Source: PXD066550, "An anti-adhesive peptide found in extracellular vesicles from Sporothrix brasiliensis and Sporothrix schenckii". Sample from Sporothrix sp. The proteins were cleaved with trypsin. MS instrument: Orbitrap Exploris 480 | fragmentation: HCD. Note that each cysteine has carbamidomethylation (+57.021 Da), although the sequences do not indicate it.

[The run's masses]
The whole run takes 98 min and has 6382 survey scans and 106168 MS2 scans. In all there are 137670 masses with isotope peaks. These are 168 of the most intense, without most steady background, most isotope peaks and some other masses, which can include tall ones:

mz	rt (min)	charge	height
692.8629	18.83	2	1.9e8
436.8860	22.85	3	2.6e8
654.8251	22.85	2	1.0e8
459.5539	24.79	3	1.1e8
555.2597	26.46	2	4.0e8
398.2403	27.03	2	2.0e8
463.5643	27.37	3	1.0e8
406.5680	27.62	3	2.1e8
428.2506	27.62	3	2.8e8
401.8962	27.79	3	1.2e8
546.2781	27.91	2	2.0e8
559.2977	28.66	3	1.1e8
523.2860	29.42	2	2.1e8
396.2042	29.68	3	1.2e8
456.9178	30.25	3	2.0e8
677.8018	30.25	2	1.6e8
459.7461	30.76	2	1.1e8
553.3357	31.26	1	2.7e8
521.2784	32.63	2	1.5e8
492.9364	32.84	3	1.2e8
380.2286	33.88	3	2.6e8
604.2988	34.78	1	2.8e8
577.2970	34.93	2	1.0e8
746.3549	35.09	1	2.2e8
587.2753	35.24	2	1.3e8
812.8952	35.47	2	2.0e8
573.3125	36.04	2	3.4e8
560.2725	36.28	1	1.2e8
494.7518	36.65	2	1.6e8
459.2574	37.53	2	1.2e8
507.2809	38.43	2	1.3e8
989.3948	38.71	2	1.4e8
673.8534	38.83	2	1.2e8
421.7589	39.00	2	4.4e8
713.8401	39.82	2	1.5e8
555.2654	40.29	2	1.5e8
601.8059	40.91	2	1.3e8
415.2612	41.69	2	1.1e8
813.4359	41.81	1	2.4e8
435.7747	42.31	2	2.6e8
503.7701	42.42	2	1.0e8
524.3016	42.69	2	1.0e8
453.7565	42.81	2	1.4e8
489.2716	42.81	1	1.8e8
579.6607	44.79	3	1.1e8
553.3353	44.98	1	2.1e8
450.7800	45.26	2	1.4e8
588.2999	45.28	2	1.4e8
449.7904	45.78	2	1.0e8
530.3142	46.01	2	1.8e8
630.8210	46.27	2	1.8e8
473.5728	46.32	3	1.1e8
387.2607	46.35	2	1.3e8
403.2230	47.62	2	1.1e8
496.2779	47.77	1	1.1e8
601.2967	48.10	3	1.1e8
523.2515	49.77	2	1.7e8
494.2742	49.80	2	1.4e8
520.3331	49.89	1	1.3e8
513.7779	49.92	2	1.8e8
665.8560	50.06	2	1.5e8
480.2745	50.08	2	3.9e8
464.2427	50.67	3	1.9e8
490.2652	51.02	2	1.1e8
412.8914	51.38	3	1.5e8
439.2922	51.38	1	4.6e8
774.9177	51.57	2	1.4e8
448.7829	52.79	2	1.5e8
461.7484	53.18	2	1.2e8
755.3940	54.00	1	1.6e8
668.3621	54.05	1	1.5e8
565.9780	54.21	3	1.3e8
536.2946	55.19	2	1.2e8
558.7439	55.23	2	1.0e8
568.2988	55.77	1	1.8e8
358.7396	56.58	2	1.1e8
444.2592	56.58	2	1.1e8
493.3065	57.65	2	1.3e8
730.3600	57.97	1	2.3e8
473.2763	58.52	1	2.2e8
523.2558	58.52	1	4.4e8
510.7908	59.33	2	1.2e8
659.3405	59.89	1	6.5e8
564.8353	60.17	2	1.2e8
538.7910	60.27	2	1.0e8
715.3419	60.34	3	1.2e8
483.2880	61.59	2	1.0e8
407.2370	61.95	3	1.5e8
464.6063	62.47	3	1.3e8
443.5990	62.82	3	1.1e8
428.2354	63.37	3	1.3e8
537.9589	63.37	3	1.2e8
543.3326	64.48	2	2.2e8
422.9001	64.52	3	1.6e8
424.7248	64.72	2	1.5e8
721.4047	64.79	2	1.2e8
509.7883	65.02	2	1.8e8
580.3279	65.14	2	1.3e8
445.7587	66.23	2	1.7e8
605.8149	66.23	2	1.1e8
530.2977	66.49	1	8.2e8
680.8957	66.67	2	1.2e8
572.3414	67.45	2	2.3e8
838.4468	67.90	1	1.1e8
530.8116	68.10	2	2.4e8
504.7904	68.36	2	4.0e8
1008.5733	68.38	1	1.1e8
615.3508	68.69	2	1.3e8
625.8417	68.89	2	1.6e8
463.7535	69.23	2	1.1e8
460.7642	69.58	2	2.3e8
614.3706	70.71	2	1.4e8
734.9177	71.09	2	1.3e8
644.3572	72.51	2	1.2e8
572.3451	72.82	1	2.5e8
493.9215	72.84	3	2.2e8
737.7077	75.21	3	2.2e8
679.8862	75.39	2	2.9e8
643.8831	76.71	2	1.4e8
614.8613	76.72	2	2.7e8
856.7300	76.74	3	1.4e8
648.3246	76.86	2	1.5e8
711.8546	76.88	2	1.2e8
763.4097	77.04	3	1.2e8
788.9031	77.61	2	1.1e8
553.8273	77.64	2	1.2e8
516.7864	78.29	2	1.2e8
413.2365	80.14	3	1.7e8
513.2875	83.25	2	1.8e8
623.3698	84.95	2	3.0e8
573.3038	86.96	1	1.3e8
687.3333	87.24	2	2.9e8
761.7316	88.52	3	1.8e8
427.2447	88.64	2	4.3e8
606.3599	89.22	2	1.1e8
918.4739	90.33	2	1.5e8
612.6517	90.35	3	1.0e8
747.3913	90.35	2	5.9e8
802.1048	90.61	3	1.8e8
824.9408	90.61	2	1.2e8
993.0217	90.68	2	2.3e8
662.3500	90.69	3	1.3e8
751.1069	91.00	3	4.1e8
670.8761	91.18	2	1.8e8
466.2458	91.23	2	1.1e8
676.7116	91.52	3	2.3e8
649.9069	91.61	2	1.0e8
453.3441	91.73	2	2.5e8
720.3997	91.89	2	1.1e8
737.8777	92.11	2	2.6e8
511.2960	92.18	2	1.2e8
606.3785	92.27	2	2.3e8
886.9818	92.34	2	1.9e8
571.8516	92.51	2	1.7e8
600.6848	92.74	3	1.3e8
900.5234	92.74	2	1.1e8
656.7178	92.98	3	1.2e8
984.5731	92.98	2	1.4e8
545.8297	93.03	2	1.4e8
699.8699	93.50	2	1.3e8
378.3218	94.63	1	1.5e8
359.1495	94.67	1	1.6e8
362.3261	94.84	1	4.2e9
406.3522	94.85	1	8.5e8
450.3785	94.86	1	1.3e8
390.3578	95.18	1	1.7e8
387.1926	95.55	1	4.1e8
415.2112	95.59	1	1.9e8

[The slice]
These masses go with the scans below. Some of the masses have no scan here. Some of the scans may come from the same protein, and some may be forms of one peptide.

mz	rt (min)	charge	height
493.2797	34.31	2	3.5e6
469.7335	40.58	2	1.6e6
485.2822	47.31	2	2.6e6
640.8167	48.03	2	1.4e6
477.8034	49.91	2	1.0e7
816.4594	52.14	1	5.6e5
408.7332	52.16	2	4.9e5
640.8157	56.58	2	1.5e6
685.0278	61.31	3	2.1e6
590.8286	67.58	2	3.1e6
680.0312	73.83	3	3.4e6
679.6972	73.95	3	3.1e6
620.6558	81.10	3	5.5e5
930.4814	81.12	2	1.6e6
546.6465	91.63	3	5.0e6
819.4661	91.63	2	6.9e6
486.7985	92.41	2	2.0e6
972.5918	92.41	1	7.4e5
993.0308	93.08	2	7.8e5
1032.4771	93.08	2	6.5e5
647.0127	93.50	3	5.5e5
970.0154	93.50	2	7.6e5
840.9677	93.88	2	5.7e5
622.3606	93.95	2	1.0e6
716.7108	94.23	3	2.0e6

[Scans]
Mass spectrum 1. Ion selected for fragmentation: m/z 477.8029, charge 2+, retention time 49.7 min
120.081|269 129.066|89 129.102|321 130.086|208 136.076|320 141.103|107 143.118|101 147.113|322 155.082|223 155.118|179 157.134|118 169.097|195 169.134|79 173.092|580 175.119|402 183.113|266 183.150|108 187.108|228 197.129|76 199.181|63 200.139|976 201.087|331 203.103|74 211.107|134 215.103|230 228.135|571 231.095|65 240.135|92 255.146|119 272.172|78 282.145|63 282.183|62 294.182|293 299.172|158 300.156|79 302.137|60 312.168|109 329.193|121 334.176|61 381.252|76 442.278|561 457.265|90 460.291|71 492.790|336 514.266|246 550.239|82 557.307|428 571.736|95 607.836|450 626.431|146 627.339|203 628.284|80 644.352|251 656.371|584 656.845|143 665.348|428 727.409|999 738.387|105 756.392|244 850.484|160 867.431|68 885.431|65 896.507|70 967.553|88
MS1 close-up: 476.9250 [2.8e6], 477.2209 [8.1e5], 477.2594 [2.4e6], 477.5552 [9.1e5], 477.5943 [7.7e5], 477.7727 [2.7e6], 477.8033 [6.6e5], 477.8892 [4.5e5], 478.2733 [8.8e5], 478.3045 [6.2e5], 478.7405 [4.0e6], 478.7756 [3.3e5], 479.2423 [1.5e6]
ID: INTPLAVVK - 45%; or LNTPLAVVK - 45%
I/L variants: identical fragment masses.
Peak labels (best match): {"200.139": "a2", "228.135": "b2", "147.113": "y1", "129.102": "y1-18", "130.086": "y1-17", "626.431": "y6", "211.107": "b2-17"}

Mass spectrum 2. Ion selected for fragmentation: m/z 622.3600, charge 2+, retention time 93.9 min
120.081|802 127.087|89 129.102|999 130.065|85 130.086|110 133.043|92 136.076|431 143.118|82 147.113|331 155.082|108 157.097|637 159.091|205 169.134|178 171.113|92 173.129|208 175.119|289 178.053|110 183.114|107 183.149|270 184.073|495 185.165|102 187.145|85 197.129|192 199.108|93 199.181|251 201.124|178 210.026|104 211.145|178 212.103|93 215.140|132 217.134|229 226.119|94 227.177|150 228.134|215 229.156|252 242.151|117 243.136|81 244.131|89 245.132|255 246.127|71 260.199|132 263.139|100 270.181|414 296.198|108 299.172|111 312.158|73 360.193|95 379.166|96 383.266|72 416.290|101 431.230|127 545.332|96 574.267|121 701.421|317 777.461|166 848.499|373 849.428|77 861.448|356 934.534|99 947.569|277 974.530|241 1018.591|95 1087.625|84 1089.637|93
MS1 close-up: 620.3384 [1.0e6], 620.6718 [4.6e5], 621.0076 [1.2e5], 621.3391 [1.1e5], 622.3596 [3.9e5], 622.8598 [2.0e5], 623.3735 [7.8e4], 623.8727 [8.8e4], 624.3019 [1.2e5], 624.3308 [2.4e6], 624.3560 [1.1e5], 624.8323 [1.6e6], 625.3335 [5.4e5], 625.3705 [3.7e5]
ID: (carb)-IILCGVEGVIK - 85%
Peak labels: {"129.102": "a1", "157.097": "b1", "270.181": "b2", "861.448": "y8", "147.113": "y1", "701.421": "y7", "974.530": "y9", "260.199": "y2", "431.230": "y8^2", "130.086": "y1-17", "416.290": "y4", "545.332": "y5", "133.043": "immonium C(cam)", "1087.625": "y10", "383.266": "b3"}

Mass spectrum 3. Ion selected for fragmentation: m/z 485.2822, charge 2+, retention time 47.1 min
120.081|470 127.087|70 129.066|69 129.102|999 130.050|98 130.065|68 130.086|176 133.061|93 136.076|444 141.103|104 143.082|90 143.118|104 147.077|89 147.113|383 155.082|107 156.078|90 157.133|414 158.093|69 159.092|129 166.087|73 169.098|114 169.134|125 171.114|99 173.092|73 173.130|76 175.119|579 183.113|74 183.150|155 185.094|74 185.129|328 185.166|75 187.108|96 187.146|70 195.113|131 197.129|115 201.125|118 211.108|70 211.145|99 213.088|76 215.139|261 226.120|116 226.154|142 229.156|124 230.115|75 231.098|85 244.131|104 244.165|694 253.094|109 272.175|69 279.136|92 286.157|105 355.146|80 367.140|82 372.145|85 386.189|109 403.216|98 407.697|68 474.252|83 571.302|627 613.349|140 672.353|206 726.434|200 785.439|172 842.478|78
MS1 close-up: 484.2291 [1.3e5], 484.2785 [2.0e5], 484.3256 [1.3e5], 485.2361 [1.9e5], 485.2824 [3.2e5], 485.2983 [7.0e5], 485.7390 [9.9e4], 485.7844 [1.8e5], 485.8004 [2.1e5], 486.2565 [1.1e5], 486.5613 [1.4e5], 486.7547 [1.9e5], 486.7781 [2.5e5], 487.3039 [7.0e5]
ID: ALLTPAPMR - 99%
Peak labels: {"571.302": "y5", "175.119": "y1", "157.133": "a2", "185.129": "b2", "672.353": "y6", "785.439": "y7", "386.189": "y3-17", "286.157": "y5^2", "403.216": "y3", "474.252": "y4", "158.093": "y1-17"}

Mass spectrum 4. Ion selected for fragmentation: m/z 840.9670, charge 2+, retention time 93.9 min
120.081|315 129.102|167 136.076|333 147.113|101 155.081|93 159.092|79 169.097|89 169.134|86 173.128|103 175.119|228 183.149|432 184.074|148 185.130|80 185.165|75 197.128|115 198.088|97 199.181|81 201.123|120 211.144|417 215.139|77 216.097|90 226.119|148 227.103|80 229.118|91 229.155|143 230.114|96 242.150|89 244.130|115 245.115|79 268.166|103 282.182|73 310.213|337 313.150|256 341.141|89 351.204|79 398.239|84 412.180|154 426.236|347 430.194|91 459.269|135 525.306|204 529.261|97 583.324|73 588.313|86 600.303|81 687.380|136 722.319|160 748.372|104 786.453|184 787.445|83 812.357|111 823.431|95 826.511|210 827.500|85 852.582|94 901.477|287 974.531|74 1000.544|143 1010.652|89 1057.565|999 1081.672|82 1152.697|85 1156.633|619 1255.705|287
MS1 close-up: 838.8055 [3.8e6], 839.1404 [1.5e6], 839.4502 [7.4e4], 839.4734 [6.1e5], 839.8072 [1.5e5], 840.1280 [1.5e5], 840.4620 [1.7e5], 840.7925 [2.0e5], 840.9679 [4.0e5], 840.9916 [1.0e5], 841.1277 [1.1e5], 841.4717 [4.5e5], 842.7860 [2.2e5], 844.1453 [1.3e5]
ID: (carb)-TAPIVVGVDVVEGNLR - 90%
Peak labels: {"1057.565": "y10", "1156.633": "y11", "426.236": "b4", "310.213": "int PIV", "1255.705": "y12", "901.477": "y8", "313.150": "b3", "175.119": "y1", "525.306": "b5", "786.453": "y7", "1000.544": "y9", "687.380": "y6", "459.269": "y4", "198.088": "b2-18", "216.097": "b2", "588.313": "y5", "398.239": "a4", "282.182": "int API"}

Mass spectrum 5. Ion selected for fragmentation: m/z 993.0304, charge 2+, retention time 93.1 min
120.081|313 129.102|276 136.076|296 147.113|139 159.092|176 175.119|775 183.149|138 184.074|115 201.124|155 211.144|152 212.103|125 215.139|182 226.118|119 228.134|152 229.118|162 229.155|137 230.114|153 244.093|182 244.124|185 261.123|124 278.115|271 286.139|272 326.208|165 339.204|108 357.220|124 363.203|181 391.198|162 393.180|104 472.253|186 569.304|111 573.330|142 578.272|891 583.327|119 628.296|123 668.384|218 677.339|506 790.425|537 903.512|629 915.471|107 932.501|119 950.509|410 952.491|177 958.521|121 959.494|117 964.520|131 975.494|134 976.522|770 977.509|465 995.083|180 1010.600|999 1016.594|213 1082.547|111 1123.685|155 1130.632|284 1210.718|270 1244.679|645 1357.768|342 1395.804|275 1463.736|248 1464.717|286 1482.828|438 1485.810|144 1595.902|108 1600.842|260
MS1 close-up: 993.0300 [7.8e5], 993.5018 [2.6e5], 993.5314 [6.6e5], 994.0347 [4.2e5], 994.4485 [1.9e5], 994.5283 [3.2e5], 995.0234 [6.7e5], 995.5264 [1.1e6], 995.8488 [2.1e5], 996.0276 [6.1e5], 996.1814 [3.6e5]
ID: LDGVN(deam)QLNNVLLIGMTNR - 60%; or LDGVN(deam)QLNNLVLIGMTNR - 40%
Two adjacent residues could be the other way round.
Peak labels (best match): {"578.272": "y5", "175.119": "y1", "1244.679": "y11", "1357.768": "y12", "1130.632": "y10", "286.139": "b3", "1600.842": "y14", "1016.594": "y9", "229.118": "b2", "201.124": "a2", "1485.810": "y13", "628.296": "b6"}

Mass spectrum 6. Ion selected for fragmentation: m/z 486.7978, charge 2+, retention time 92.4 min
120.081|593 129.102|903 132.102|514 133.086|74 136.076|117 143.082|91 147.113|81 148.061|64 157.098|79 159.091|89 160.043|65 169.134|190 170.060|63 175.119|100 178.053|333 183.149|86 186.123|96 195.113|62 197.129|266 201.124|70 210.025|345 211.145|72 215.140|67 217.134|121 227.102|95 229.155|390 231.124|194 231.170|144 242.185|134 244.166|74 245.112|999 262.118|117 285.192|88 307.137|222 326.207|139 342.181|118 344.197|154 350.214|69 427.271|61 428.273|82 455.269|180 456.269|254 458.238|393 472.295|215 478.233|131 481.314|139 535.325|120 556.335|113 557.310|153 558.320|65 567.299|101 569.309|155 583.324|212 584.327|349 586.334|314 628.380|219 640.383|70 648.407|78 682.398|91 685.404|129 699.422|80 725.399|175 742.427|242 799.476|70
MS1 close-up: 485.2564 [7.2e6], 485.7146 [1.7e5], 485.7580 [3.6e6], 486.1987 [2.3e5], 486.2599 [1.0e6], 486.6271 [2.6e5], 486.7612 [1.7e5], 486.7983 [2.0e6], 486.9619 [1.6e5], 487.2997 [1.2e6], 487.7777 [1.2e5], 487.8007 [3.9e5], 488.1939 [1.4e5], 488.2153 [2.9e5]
ID: (carb)-LKPVFNVI - 85%
Peak labels: {"129.102": "a1", "120.081": "immonium F", "132.102": "y1", "458.238": "int PVFN", "742.427": "b6", "628.380": "b5", "472.295": "int KPVF", "725.399": "b6-17", "344.197": "int PVF", "557.310": "int PVFNV", "231.170": "y2", "481.314": "b4", "285.192": "b2", "157.098": "b1", "799.476": "y7-17"}

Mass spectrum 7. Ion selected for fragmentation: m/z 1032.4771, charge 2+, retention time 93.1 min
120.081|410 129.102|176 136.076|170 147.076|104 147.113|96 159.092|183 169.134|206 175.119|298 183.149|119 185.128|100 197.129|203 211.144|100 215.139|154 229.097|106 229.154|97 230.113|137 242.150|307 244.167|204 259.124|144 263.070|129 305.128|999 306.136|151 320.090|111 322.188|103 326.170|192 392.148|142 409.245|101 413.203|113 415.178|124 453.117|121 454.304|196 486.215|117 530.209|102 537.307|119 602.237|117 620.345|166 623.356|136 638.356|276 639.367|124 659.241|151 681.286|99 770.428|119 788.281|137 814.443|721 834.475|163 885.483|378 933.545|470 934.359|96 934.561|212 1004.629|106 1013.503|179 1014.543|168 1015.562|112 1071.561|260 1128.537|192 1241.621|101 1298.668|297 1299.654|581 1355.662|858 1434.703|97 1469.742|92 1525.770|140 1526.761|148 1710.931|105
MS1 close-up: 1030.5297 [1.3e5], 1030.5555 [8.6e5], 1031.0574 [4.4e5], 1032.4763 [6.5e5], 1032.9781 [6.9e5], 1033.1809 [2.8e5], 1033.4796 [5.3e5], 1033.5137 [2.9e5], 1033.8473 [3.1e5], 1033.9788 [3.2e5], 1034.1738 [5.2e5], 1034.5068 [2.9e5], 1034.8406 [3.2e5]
ID: no confident match

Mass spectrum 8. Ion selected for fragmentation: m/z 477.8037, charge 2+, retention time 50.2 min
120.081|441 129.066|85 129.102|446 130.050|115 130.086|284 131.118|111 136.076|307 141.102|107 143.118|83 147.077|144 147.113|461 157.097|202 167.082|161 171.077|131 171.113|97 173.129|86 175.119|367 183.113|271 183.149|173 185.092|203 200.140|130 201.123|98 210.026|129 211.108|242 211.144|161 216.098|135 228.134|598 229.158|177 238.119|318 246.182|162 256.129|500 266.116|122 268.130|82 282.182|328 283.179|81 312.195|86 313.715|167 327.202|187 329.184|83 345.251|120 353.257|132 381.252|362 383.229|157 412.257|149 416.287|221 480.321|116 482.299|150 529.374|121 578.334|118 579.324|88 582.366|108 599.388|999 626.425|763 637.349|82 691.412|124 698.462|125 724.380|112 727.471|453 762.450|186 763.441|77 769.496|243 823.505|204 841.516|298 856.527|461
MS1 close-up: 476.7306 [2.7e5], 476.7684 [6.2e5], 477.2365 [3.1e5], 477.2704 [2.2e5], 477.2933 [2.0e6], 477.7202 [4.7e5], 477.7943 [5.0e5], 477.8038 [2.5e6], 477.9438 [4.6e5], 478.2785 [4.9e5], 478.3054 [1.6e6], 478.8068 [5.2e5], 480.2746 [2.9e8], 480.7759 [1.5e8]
ID: INTPLAVVK - 50%; or LNTPLAVVK - 50%
I/L variants: identical fragment masses.
Peak labels (best match): {"626.425": "y6", "228.134": "b2", "147.113": "y1", "727.471": "y7", "129.102": "y1-18", "381.252": "int PLAV", "282.182": "int PLA", "841.516": "y8", "130.086": "y1-17", "211.108": "b2-17", "416.287": "y4", "823.505": "y8-18", "229.158": "y2-17", "313.715": "y6^2", "246.182": "y2", "383.229": "int TPLA", "412.257": "y8-18^2", "200.140": "a2", "691.412": "b7-18", "529.374": "y5", "345.251": "y3", "480.321": "int PLAVV", "312.195": "int TPL", "329.184": "b3"}

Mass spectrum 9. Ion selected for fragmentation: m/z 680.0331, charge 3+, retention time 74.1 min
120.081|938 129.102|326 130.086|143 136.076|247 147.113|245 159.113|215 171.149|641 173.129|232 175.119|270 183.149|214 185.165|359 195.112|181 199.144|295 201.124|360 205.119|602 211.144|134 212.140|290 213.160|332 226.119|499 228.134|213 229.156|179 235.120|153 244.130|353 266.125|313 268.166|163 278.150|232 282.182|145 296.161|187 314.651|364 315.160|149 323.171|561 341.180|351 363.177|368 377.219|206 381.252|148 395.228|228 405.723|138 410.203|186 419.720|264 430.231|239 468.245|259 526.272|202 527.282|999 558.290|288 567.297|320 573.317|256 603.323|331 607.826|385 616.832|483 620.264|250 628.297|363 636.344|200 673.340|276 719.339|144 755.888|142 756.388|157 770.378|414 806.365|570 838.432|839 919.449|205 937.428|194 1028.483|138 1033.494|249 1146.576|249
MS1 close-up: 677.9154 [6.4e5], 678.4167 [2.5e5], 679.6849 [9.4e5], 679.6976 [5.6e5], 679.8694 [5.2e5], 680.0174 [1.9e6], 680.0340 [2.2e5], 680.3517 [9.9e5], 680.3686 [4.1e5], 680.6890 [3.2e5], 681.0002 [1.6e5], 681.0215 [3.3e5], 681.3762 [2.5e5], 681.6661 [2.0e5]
ID: VVSLVPTSAHTGEGVPDMLK via the M+1 peak - 60%
Peak labels: {"171.149": "a2", "770.378": "y15^2", "603.323": "y5", "129.102": "y1-18", "199.144": "b2", "147.113": "y1", "268.166": "b3-18", "381.252": "b4-18", "130.086": "y1-17"}

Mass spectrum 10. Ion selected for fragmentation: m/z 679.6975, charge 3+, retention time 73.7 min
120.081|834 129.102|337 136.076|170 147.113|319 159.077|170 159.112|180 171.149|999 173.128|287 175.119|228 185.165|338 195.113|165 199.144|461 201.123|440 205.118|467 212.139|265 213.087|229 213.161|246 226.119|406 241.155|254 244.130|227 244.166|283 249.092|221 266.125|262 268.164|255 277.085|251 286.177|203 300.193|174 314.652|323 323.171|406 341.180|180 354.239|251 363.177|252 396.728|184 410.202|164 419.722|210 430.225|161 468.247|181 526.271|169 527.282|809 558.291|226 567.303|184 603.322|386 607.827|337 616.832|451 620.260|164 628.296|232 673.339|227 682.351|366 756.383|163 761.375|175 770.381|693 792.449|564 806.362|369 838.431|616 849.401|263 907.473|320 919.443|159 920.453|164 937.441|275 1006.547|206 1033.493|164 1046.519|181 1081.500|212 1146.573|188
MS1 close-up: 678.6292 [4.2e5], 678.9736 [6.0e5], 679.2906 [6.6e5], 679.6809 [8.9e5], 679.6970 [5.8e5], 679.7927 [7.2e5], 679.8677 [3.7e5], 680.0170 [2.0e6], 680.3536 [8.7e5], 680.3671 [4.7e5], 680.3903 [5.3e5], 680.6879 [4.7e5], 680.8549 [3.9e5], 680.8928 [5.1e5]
ID: VVSLVPTSAHTGEGVPDMLK - 90%
Peak labels: {"171.149": "a2", "770.381": "y15^2", "199.144": "b2", "603.322": "y5", "129.102": "y1-18", "147.113": "y1", "268.164": "b3-18", "286.177": "b3", "1046.519": "y10", "761.375": "y15-18^2"}

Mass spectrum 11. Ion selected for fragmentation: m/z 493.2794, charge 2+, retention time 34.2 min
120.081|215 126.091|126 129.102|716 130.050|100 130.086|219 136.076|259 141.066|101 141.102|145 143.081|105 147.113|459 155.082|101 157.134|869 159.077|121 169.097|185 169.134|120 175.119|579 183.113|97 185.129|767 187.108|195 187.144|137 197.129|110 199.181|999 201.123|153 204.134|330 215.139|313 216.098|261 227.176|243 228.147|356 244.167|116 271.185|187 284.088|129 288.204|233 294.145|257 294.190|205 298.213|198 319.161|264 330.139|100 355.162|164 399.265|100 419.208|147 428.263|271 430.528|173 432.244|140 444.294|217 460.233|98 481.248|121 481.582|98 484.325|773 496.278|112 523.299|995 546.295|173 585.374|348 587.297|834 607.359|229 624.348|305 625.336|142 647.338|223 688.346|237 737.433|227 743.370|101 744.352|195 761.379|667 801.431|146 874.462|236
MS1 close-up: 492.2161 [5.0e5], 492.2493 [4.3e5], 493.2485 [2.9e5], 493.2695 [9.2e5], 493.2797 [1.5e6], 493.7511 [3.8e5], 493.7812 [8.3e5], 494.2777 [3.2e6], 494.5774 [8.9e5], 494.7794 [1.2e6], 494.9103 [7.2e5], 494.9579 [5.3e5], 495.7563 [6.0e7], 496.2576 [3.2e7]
Relative to scan 3, this peptide measures about 15.99 Da heavier. Recurring here: scan 3's b2 and y1. Moved by the same mass: that scan's y3 to 419.208, y5 to 587.297, y6 to 688.346, y7 to 801.431.
ID: ALLTPAPM(ox)R - 99%
Peak labels: {"523.299": "y5-64", "157.134": "a2", "587.297": "y5", "185.129": "b2", "175.119": "y1", "624.348": "y6-64", "688.346": "y6", "737.433": "y7-64", "298.213": "b3", "419.208": "y3", "801.431": "y7", "399.265": "b4"}
Probable second peptide in the scan: LLNTNIDGK (2+), giving y1 147.113, y2 204.134, b2 227.176, y3 319.161, y4 432.244, y6 647.338, y7 761.379, y8 874.462

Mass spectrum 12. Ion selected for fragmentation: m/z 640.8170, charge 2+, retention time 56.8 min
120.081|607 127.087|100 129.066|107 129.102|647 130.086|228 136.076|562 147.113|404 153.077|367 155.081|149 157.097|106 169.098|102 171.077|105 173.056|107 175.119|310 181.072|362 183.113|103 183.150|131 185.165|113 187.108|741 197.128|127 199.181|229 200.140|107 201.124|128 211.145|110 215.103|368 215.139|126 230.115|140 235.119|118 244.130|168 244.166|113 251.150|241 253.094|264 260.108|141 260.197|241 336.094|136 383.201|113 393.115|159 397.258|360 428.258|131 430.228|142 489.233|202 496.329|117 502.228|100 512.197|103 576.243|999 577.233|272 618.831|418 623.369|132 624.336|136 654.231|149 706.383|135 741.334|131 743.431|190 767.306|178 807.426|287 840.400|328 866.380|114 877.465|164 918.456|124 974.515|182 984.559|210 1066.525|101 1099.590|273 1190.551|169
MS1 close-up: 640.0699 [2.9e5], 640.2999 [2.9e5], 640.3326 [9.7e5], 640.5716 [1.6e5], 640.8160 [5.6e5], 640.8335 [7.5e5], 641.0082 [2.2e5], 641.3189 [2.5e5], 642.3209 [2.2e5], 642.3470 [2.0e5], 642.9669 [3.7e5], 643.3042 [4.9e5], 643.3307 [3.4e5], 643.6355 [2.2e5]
ID: DVMQTGIM(ox)LEK - 70%
Peak labels: {"187.108": "a2", "129.102": "y1-18", "147.113": "y1", "215.103": "b2", "807.426": "y7", "130.086": "y1-17", "743.431": "y7-64", "706.383": "y6", "918.456": "y8-17", "1066.525": "y9"}

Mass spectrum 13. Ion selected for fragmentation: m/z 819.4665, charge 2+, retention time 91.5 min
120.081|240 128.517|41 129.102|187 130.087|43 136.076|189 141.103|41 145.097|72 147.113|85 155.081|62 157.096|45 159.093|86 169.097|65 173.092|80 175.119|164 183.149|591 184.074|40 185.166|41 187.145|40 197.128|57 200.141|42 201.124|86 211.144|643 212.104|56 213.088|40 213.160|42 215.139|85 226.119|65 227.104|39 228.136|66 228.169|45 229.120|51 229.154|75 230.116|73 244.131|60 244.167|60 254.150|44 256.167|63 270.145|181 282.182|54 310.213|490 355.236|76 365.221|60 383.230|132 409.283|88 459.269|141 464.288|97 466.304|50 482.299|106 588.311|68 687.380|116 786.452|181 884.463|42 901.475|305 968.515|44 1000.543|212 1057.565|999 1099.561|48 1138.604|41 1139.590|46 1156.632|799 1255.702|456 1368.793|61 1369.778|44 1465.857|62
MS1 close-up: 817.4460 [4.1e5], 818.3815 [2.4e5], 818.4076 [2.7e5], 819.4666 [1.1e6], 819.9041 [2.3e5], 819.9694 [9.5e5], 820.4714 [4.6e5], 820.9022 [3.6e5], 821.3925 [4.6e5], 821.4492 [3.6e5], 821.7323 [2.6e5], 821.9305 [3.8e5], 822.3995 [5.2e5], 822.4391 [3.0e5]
Relative to scan 4, this peptide measures about 43.00 Da lighter. Recurring here: scan 4's y5, y6, y7, y8, y9, y10, y11 and y12. Moved by the same mass: that scan's b2 to 173.092, b3 to 270.145, b4 to 383.230, b5 to 482.299.
ID: TAPIVVGVDVVEGNLR - 99%
Peak labels: {"1057.565": "y10", "1156.632": "y11", "211.144": "int PI", "183.149": "int PI-28", "310.213": "int PIV", "1255.702": "y12", "901.475": "y8", "1000.543": "y9", "129.102": "int VG-28", "270.145": "b3", "786.452": "y7", "175.119": "y1", "459.269": "y4", "383.230": "b4", "687.380": "y6", "482.299": "b5", "464.288": "b5-18", "409.283": "int PIVV", "201.124": "int VE-28", "173.092": "b2", "355.236": "a4", "145.097": "a2", "588.311": "y5", "228.136": "int NL", "169.097": "int AP", "256.167": "int VVG", "155.081": "b2-18", "1368.793": "y13", "365.221": "b4-18", "282.182": "int API", "229.120": "int VE", "466.304": "int PIVVG", "157.096": "int VG", "200.141": "int NL-28", "213.160": "int IV", "185.166": "int IV-28", "141.103": "int AP-28"}

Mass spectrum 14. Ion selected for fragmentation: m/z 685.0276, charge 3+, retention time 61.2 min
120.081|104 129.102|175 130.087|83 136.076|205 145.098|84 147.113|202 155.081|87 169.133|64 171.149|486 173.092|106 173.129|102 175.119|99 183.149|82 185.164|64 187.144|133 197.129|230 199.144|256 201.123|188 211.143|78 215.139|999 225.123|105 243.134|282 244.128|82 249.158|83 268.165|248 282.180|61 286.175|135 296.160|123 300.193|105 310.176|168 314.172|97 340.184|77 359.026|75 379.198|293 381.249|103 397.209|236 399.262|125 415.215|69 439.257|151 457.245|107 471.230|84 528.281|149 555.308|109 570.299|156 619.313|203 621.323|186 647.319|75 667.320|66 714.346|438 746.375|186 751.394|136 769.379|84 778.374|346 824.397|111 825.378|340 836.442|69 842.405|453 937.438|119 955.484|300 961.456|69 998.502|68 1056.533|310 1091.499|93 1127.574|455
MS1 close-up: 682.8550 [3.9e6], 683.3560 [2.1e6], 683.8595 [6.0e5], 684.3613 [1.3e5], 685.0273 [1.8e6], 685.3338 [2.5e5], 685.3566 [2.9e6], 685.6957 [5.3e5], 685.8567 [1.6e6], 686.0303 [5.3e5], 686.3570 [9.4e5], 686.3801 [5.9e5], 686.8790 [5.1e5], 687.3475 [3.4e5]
Compared with scan 10, this peptide measures about 15.99 Da heavier. Recurring here: that scan's b2, b3 and y1. Shifted by that mass, divided by the ion's charge: scan 10's y5 to 619.313, y15^2 to 778.374.
ID: VVSLVPTSAHTGEGVPDM(ox)LK - 90%
Peak labels: {"171.149": "a2", "778.374": "y15^2", "379.198": "y7-18^2", "199.144": "b2", "268.165": "b3-18", "619.313": "y5", "147.113": "y1", "746.375": "y15-64^2", "129.102": "y1-18", "286.175": "b3", "399.262": "b4", "300.193": "int VSL", "381.249": "b4-18", "769.379": "y15-18^2", "130.087": "y1-17", "961.456": "y9", "282.180": "int VSL-18"}

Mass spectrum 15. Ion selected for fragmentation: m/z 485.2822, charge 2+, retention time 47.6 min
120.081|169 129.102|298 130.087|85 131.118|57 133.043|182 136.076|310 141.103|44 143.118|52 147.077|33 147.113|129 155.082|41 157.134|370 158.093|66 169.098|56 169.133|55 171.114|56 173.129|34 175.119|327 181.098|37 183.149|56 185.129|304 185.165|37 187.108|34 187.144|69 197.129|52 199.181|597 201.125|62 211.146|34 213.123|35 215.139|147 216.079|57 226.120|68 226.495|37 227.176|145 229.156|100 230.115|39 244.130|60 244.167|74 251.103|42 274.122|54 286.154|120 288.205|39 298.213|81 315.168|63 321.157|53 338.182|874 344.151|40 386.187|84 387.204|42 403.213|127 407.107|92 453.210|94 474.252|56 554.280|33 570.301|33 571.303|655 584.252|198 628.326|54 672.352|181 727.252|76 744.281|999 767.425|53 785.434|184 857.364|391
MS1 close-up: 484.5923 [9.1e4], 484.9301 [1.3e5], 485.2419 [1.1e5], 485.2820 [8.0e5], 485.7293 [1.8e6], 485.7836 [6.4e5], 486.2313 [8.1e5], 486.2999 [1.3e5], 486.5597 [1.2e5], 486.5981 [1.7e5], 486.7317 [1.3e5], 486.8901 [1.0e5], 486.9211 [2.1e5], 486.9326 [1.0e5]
Same precursor as scan 3. Recurring here: scan 3's b2, y1, y3, y4, y5, y5^2, y6 and y7.
ID: ALLTPAPMR - 99%
Peak labels: {"571.303": "y5", "157.134": "a2", "175.119": "y1", "185.129": "b2", "785.434": "y7", "672.352": "y6", "403.213": "y3", "286.154": "y5^2", "386.187": "y3-17", "298.213": "b3", "158.093": "y1-17", "474.252": "y4", "767.425": "y7-18", "554.280": "y5-17"}
Probable second peptide in the scan: ILCMDYR (2+), giving b2 227.176, y2 338.182, b3 387.204, y3 453.210, y4 584.252, y5 744.281, y6 857.364

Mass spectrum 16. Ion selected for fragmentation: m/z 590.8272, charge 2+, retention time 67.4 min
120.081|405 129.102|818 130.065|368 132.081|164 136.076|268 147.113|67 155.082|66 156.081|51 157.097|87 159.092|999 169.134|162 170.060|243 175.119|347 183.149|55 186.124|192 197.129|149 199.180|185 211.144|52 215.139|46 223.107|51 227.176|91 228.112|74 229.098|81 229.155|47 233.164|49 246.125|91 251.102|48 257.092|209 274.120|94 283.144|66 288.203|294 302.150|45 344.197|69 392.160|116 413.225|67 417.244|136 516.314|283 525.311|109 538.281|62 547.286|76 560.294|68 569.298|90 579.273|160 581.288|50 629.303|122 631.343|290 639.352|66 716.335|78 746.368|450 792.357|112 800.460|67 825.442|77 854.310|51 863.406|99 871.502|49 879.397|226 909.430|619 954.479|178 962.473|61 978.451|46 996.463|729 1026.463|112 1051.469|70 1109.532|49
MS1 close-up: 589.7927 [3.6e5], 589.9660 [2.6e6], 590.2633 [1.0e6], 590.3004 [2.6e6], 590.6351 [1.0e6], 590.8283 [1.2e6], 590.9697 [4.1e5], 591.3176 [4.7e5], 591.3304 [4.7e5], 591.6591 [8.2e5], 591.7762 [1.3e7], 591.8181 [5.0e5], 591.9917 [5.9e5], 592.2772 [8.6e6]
ID: LIEWNPVGPR - 98%
Peak labels: {"159.092": "immonium W", "175.119": "y1", "199.180": "a2", "954.479": "y8", "525.311": "y5", "227.176": "b2", "825.442": "y7", "413.225": "y7^2", "639.352": "y6"}

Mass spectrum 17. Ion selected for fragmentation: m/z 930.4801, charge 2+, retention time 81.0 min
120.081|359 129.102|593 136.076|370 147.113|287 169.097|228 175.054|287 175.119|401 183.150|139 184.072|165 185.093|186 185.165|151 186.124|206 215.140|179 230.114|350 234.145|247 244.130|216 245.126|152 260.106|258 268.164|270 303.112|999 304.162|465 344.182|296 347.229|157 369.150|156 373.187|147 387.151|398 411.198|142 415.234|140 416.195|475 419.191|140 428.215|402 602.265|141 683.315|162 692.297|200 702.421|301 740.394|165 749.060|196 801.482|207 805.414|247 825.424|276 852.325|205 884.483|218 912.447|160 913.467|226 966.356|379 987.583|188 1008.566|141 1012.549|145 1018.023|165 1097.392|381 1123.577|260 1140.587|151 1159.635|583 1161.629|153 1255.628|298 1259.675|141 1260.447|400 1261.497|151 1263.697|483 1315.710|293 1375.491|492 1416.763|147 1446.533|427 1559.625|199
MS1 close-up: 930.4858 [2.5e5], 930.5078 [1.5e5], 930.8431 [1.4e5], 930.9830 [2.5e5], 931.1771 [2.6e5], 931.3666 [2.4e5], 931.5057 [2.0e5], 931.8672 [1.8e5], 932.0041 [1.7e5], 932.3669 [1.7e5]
ID: GSGAGGGTGVGDSVVNQLLSK - 90%
Peak labels: {"129.102": "y1-18", "1159.635": "y11", "702.421": "y6", "1315.710": "y13", "147.113": "y1", "234.145": "y2", "801.482": "y7", "987.583": "y9", "184.072": "b3-18", "683.315": "b10-18", "347.229": "y3", "369.150": "b6-18", "1416.763": "y14"}

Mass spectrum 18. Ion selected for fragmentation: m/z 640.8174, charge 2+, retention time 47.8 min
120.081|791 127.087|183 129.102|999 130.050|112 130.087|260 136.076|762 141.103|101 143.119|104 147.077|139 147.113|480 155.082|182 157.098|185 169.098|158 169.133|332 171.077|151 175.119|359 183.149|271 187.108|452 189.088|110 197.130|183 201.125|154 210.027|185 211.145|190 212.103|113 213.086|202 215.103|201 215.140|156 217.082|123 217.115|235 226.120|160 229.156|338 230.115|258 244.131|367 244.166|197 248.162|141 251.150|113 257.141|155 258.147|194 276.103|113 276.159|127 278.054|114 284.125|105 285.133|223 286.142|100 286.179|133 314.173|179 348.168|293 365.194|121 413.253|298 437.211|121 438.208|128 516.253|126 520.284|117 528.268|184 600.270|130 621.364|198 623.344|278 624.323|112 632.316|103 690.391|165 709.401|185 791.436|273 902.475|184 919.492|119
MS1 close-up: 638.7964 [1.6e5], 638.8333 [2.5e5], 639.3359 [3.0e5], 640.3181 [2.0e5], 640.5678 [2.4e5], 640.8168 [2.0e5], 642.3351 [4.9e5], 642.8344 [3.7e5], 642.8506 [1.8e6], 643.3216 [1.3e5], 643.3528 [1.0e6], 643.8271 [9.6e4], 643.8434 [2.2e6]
ID: DVM(ox)QTGIMLEK - 95%
Peak labels: {"129.102": "y1-18", "147.113": "y1", "187.108": "a2", "791.436": "y7", "130.087": "y1-17", "215.103": "b2", "258.147": "y2-18", "902.475": "y8-17", "690.391": "y6", "276.159": "y2", "919.492": "y8", "520.284": "y4"}

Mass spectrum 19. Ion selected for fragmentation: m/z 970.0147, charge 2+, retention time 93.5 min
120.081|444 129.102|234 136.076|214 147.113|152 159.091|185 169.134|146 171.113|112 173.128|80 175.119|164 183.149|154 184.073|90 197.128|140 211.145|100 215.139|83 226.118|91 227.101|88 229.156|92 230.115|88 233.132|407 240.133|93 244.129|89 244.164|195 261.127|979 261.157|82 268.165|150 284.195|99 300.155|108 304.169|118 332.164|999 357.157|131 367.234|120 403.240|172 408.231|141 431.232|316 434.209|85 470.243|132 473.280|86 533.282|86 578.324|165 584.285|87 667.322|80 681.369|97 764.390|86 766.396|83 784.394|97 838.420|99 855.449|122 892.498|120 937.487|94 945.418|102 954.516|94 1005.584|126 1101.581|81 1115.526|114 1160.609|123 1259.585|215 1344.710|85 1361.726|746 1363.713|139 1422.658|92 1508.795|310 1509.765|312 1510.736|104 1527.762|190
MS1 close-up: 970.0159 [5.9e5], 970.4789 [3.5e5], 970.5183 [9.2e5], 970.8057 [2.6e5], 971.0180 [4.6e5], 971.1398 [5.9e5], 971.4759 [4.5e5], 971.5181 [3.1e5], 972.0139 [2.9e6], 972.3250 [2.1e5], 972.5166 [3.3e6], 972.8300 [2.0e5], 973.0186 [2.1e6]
ID: M(ox)LAVFPCVLNTVAVFNK - 99%
Peak labels: {"332.164": "b3", "261.127": "b2", "1361.726": "y12", "120.081": "immonium F", "233.132": "a2", "431.232": "b4", "1508.795": "y13", "129.102": "y1-18", "403.240": "a4", "578.324": "y5", "147.113": "y1", "268.165": "b3-64", "408.231": "y3", "197.128": "b2-64", "470.243": "int PCVL", "357.157": "int PCV", "1005.584": "y9", "367.234": "b4-64", "892.498": "y8", "304.169": "a3", "171.113": "int AV", "284.195": "int LAV", "681.369": "y12^2", "244.129": "y2-17", "584.285": "int PCVLN", "1344.710": "y12-17", "261.157": "y2"}

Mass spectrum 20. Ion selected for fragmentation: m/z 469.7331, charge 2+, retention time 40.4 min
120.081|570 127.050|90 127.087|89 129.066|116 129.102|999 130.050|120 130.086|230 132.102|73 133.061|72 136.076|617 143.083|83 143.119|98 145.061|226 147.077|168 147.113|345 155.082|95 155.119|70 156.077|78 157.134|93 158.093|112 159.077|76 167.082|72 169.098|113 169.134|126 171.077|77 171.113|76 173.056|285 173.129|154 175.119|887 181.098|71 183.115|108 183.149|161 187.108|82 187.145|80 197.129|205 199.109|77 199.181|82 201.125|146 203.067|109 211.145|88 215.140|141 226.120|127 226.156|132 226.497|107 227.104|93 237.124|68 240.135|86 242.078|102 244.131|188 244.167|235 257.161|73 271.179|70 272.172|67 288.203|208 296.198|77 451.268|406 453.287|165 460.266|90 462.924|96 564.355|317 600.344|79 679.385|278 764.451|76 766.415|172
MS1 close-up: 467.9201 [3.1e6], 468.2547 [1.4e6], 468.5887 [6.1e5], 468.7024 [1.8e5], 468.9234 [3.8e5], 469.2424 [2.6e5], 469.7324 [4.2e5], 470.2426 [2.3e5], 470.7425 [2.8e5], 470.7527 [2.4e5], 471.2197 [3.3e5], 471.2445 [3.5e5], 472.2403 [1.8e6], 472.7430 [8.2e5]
ID: DGSDIYLR - 65%; or DGSDLYLR - 30%
I/L variants: identical fragment masses.
Peak labels (best match): {"175.119": "y1", "136.076": "immonium Y", "451.268": "y3", "564.355": "y4", "173.056": "b2", "679.385": "y5", "145.061": "a2", "288.203": "y2", "766.415": "y6", "158.093": "y1-17", "242.078": "b3-18", "271.179": "y2-17"}

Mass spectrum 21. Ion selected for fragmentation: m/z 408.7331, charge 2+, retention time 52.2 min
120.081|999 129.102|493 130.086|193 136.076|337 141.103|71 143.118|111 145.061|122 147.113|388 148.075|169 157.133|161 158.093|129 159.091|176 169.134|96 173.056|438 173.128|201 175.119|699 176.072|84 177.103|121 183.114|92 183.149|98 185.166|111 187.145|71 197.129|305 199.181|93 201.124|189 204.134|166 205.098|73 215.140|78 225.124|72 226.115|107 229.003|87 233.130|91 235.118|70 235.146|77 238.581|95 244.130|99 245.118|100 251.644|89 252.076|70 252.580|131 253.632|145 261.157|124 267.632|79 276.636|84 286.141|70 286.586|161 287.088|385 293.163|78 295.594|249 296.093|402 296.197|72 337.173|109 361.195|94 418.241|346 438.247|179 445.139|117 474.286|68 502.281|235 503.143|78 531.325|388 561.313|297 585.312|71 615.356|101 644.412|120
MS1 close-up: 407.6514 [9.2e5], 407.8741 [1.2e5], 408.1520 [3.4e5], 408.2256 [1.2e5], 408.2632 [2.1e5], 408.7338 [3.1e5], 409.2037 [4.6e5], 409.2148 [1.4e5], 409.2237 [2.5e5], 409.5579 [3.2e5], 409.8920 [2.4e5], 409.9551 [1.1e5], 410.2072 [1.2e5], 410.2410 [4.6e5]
ID: (carb)-EIISVGR - 90%
Peak labels: {"175.119": "y1", "173.056": "b1", "531.325": "y5", "418.241": "y4", "158.093": "y1-17", "145.061": "a1", "644.412": "y6", "244.130": "int SVG", "286.141": "b2"}

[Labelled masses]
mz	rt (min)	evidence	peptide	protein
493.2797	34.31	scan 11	ALLTPAPM(ox)R	FUN12
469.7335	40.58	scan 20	DGSDIYLR (I or L uncertain)	SEC18
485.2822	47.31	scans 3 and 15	ALLTPAPMR	FUN12
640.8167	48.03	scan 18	DVM(ox)QTGIMLEK	FUN12
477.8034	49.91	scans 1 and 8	INTPLAVVK (I or L uncertain)	FUN12
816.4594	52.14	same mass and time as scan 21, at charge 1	(carb)-EIISVGR	FUN12
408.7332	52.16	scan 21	(carb)-EIISVGR	FUN12
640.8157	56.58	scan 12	DVMQTGIM(ox)LEK (uncertain)	FUN12, if the peptide is right
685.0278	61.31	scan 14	VVSLVPTSAHTGEGVPDM(ox)LK	FUN12
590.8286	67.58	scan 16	LIEWNPVGPR	SEC18
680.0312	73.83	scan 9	VVSLVPTSAHTGEGVPDMLK via the M+1 peak (uncertain)	FUN12, if the peptide is right
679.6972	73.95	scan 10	VVSLVPTSAHTGEGVPDMLK	FUN12
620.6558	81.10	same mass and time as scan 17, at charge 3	GSGAGGGTGVGDSVVNQLLSK	SEC18
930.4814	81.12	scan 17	GSGAGGGTGVGDSVVNQLLSK	SEC18
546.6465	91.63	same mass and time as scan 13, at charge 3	TAPIVVGVDVVEGNLR	FUN12
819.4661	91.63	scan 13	TAPIVVGVDVVEGNLR	FUN12
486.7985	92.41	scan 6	(carb)-LKPVFNVI	FUN12
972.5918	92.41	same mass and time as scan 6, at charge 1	(carb)-LKPVFNVI	FUN12
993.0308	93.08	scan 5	LDGVN(deam)QLNNVLLIGMTNR (uncertain)	SEC18, if the peptide is right
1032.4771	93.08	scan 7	unassigned	-
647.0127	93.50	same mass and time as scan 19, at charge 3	M(ox)LAVFPCVLNTVAVFNK	FUN12
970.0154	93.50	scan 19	M(ox)LAVFPCVLNTVAVFNK	FUN12
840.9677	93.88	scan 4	(carb)-TAPIVVGVDVVEGNLR	FUN12
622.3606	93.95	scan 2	(carb)-IILCGVEGVIK	FUN12
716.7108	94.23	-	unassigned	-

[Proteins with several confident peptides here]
- Scans 1, 2, 3, 4, 6, 8, 10, 11, 13, 14, 15, 18, 19 and 21: 9 peptides of Eukaryotic translation initiation factor 5B (FUN12, A0ABP0B8W8, Sporothrix eucalyptigena). These scans cover residues 679-698, 750-760, 765-773, 879-889, 948-989, 998-1004 and 1079-1086 of its 1086 residues. Scans 9 and 12 may belong here too.
- Scans 16, 17 and 20: 3 peptides of Vesicular-fusion protein SEC18 (SEC18, A0ABP0BMI1, Sporothrix eucalyptigena). These scans cover residues 138-145, 456-476 and 727-736 of its 868 residues. Scan 5 may belong here too.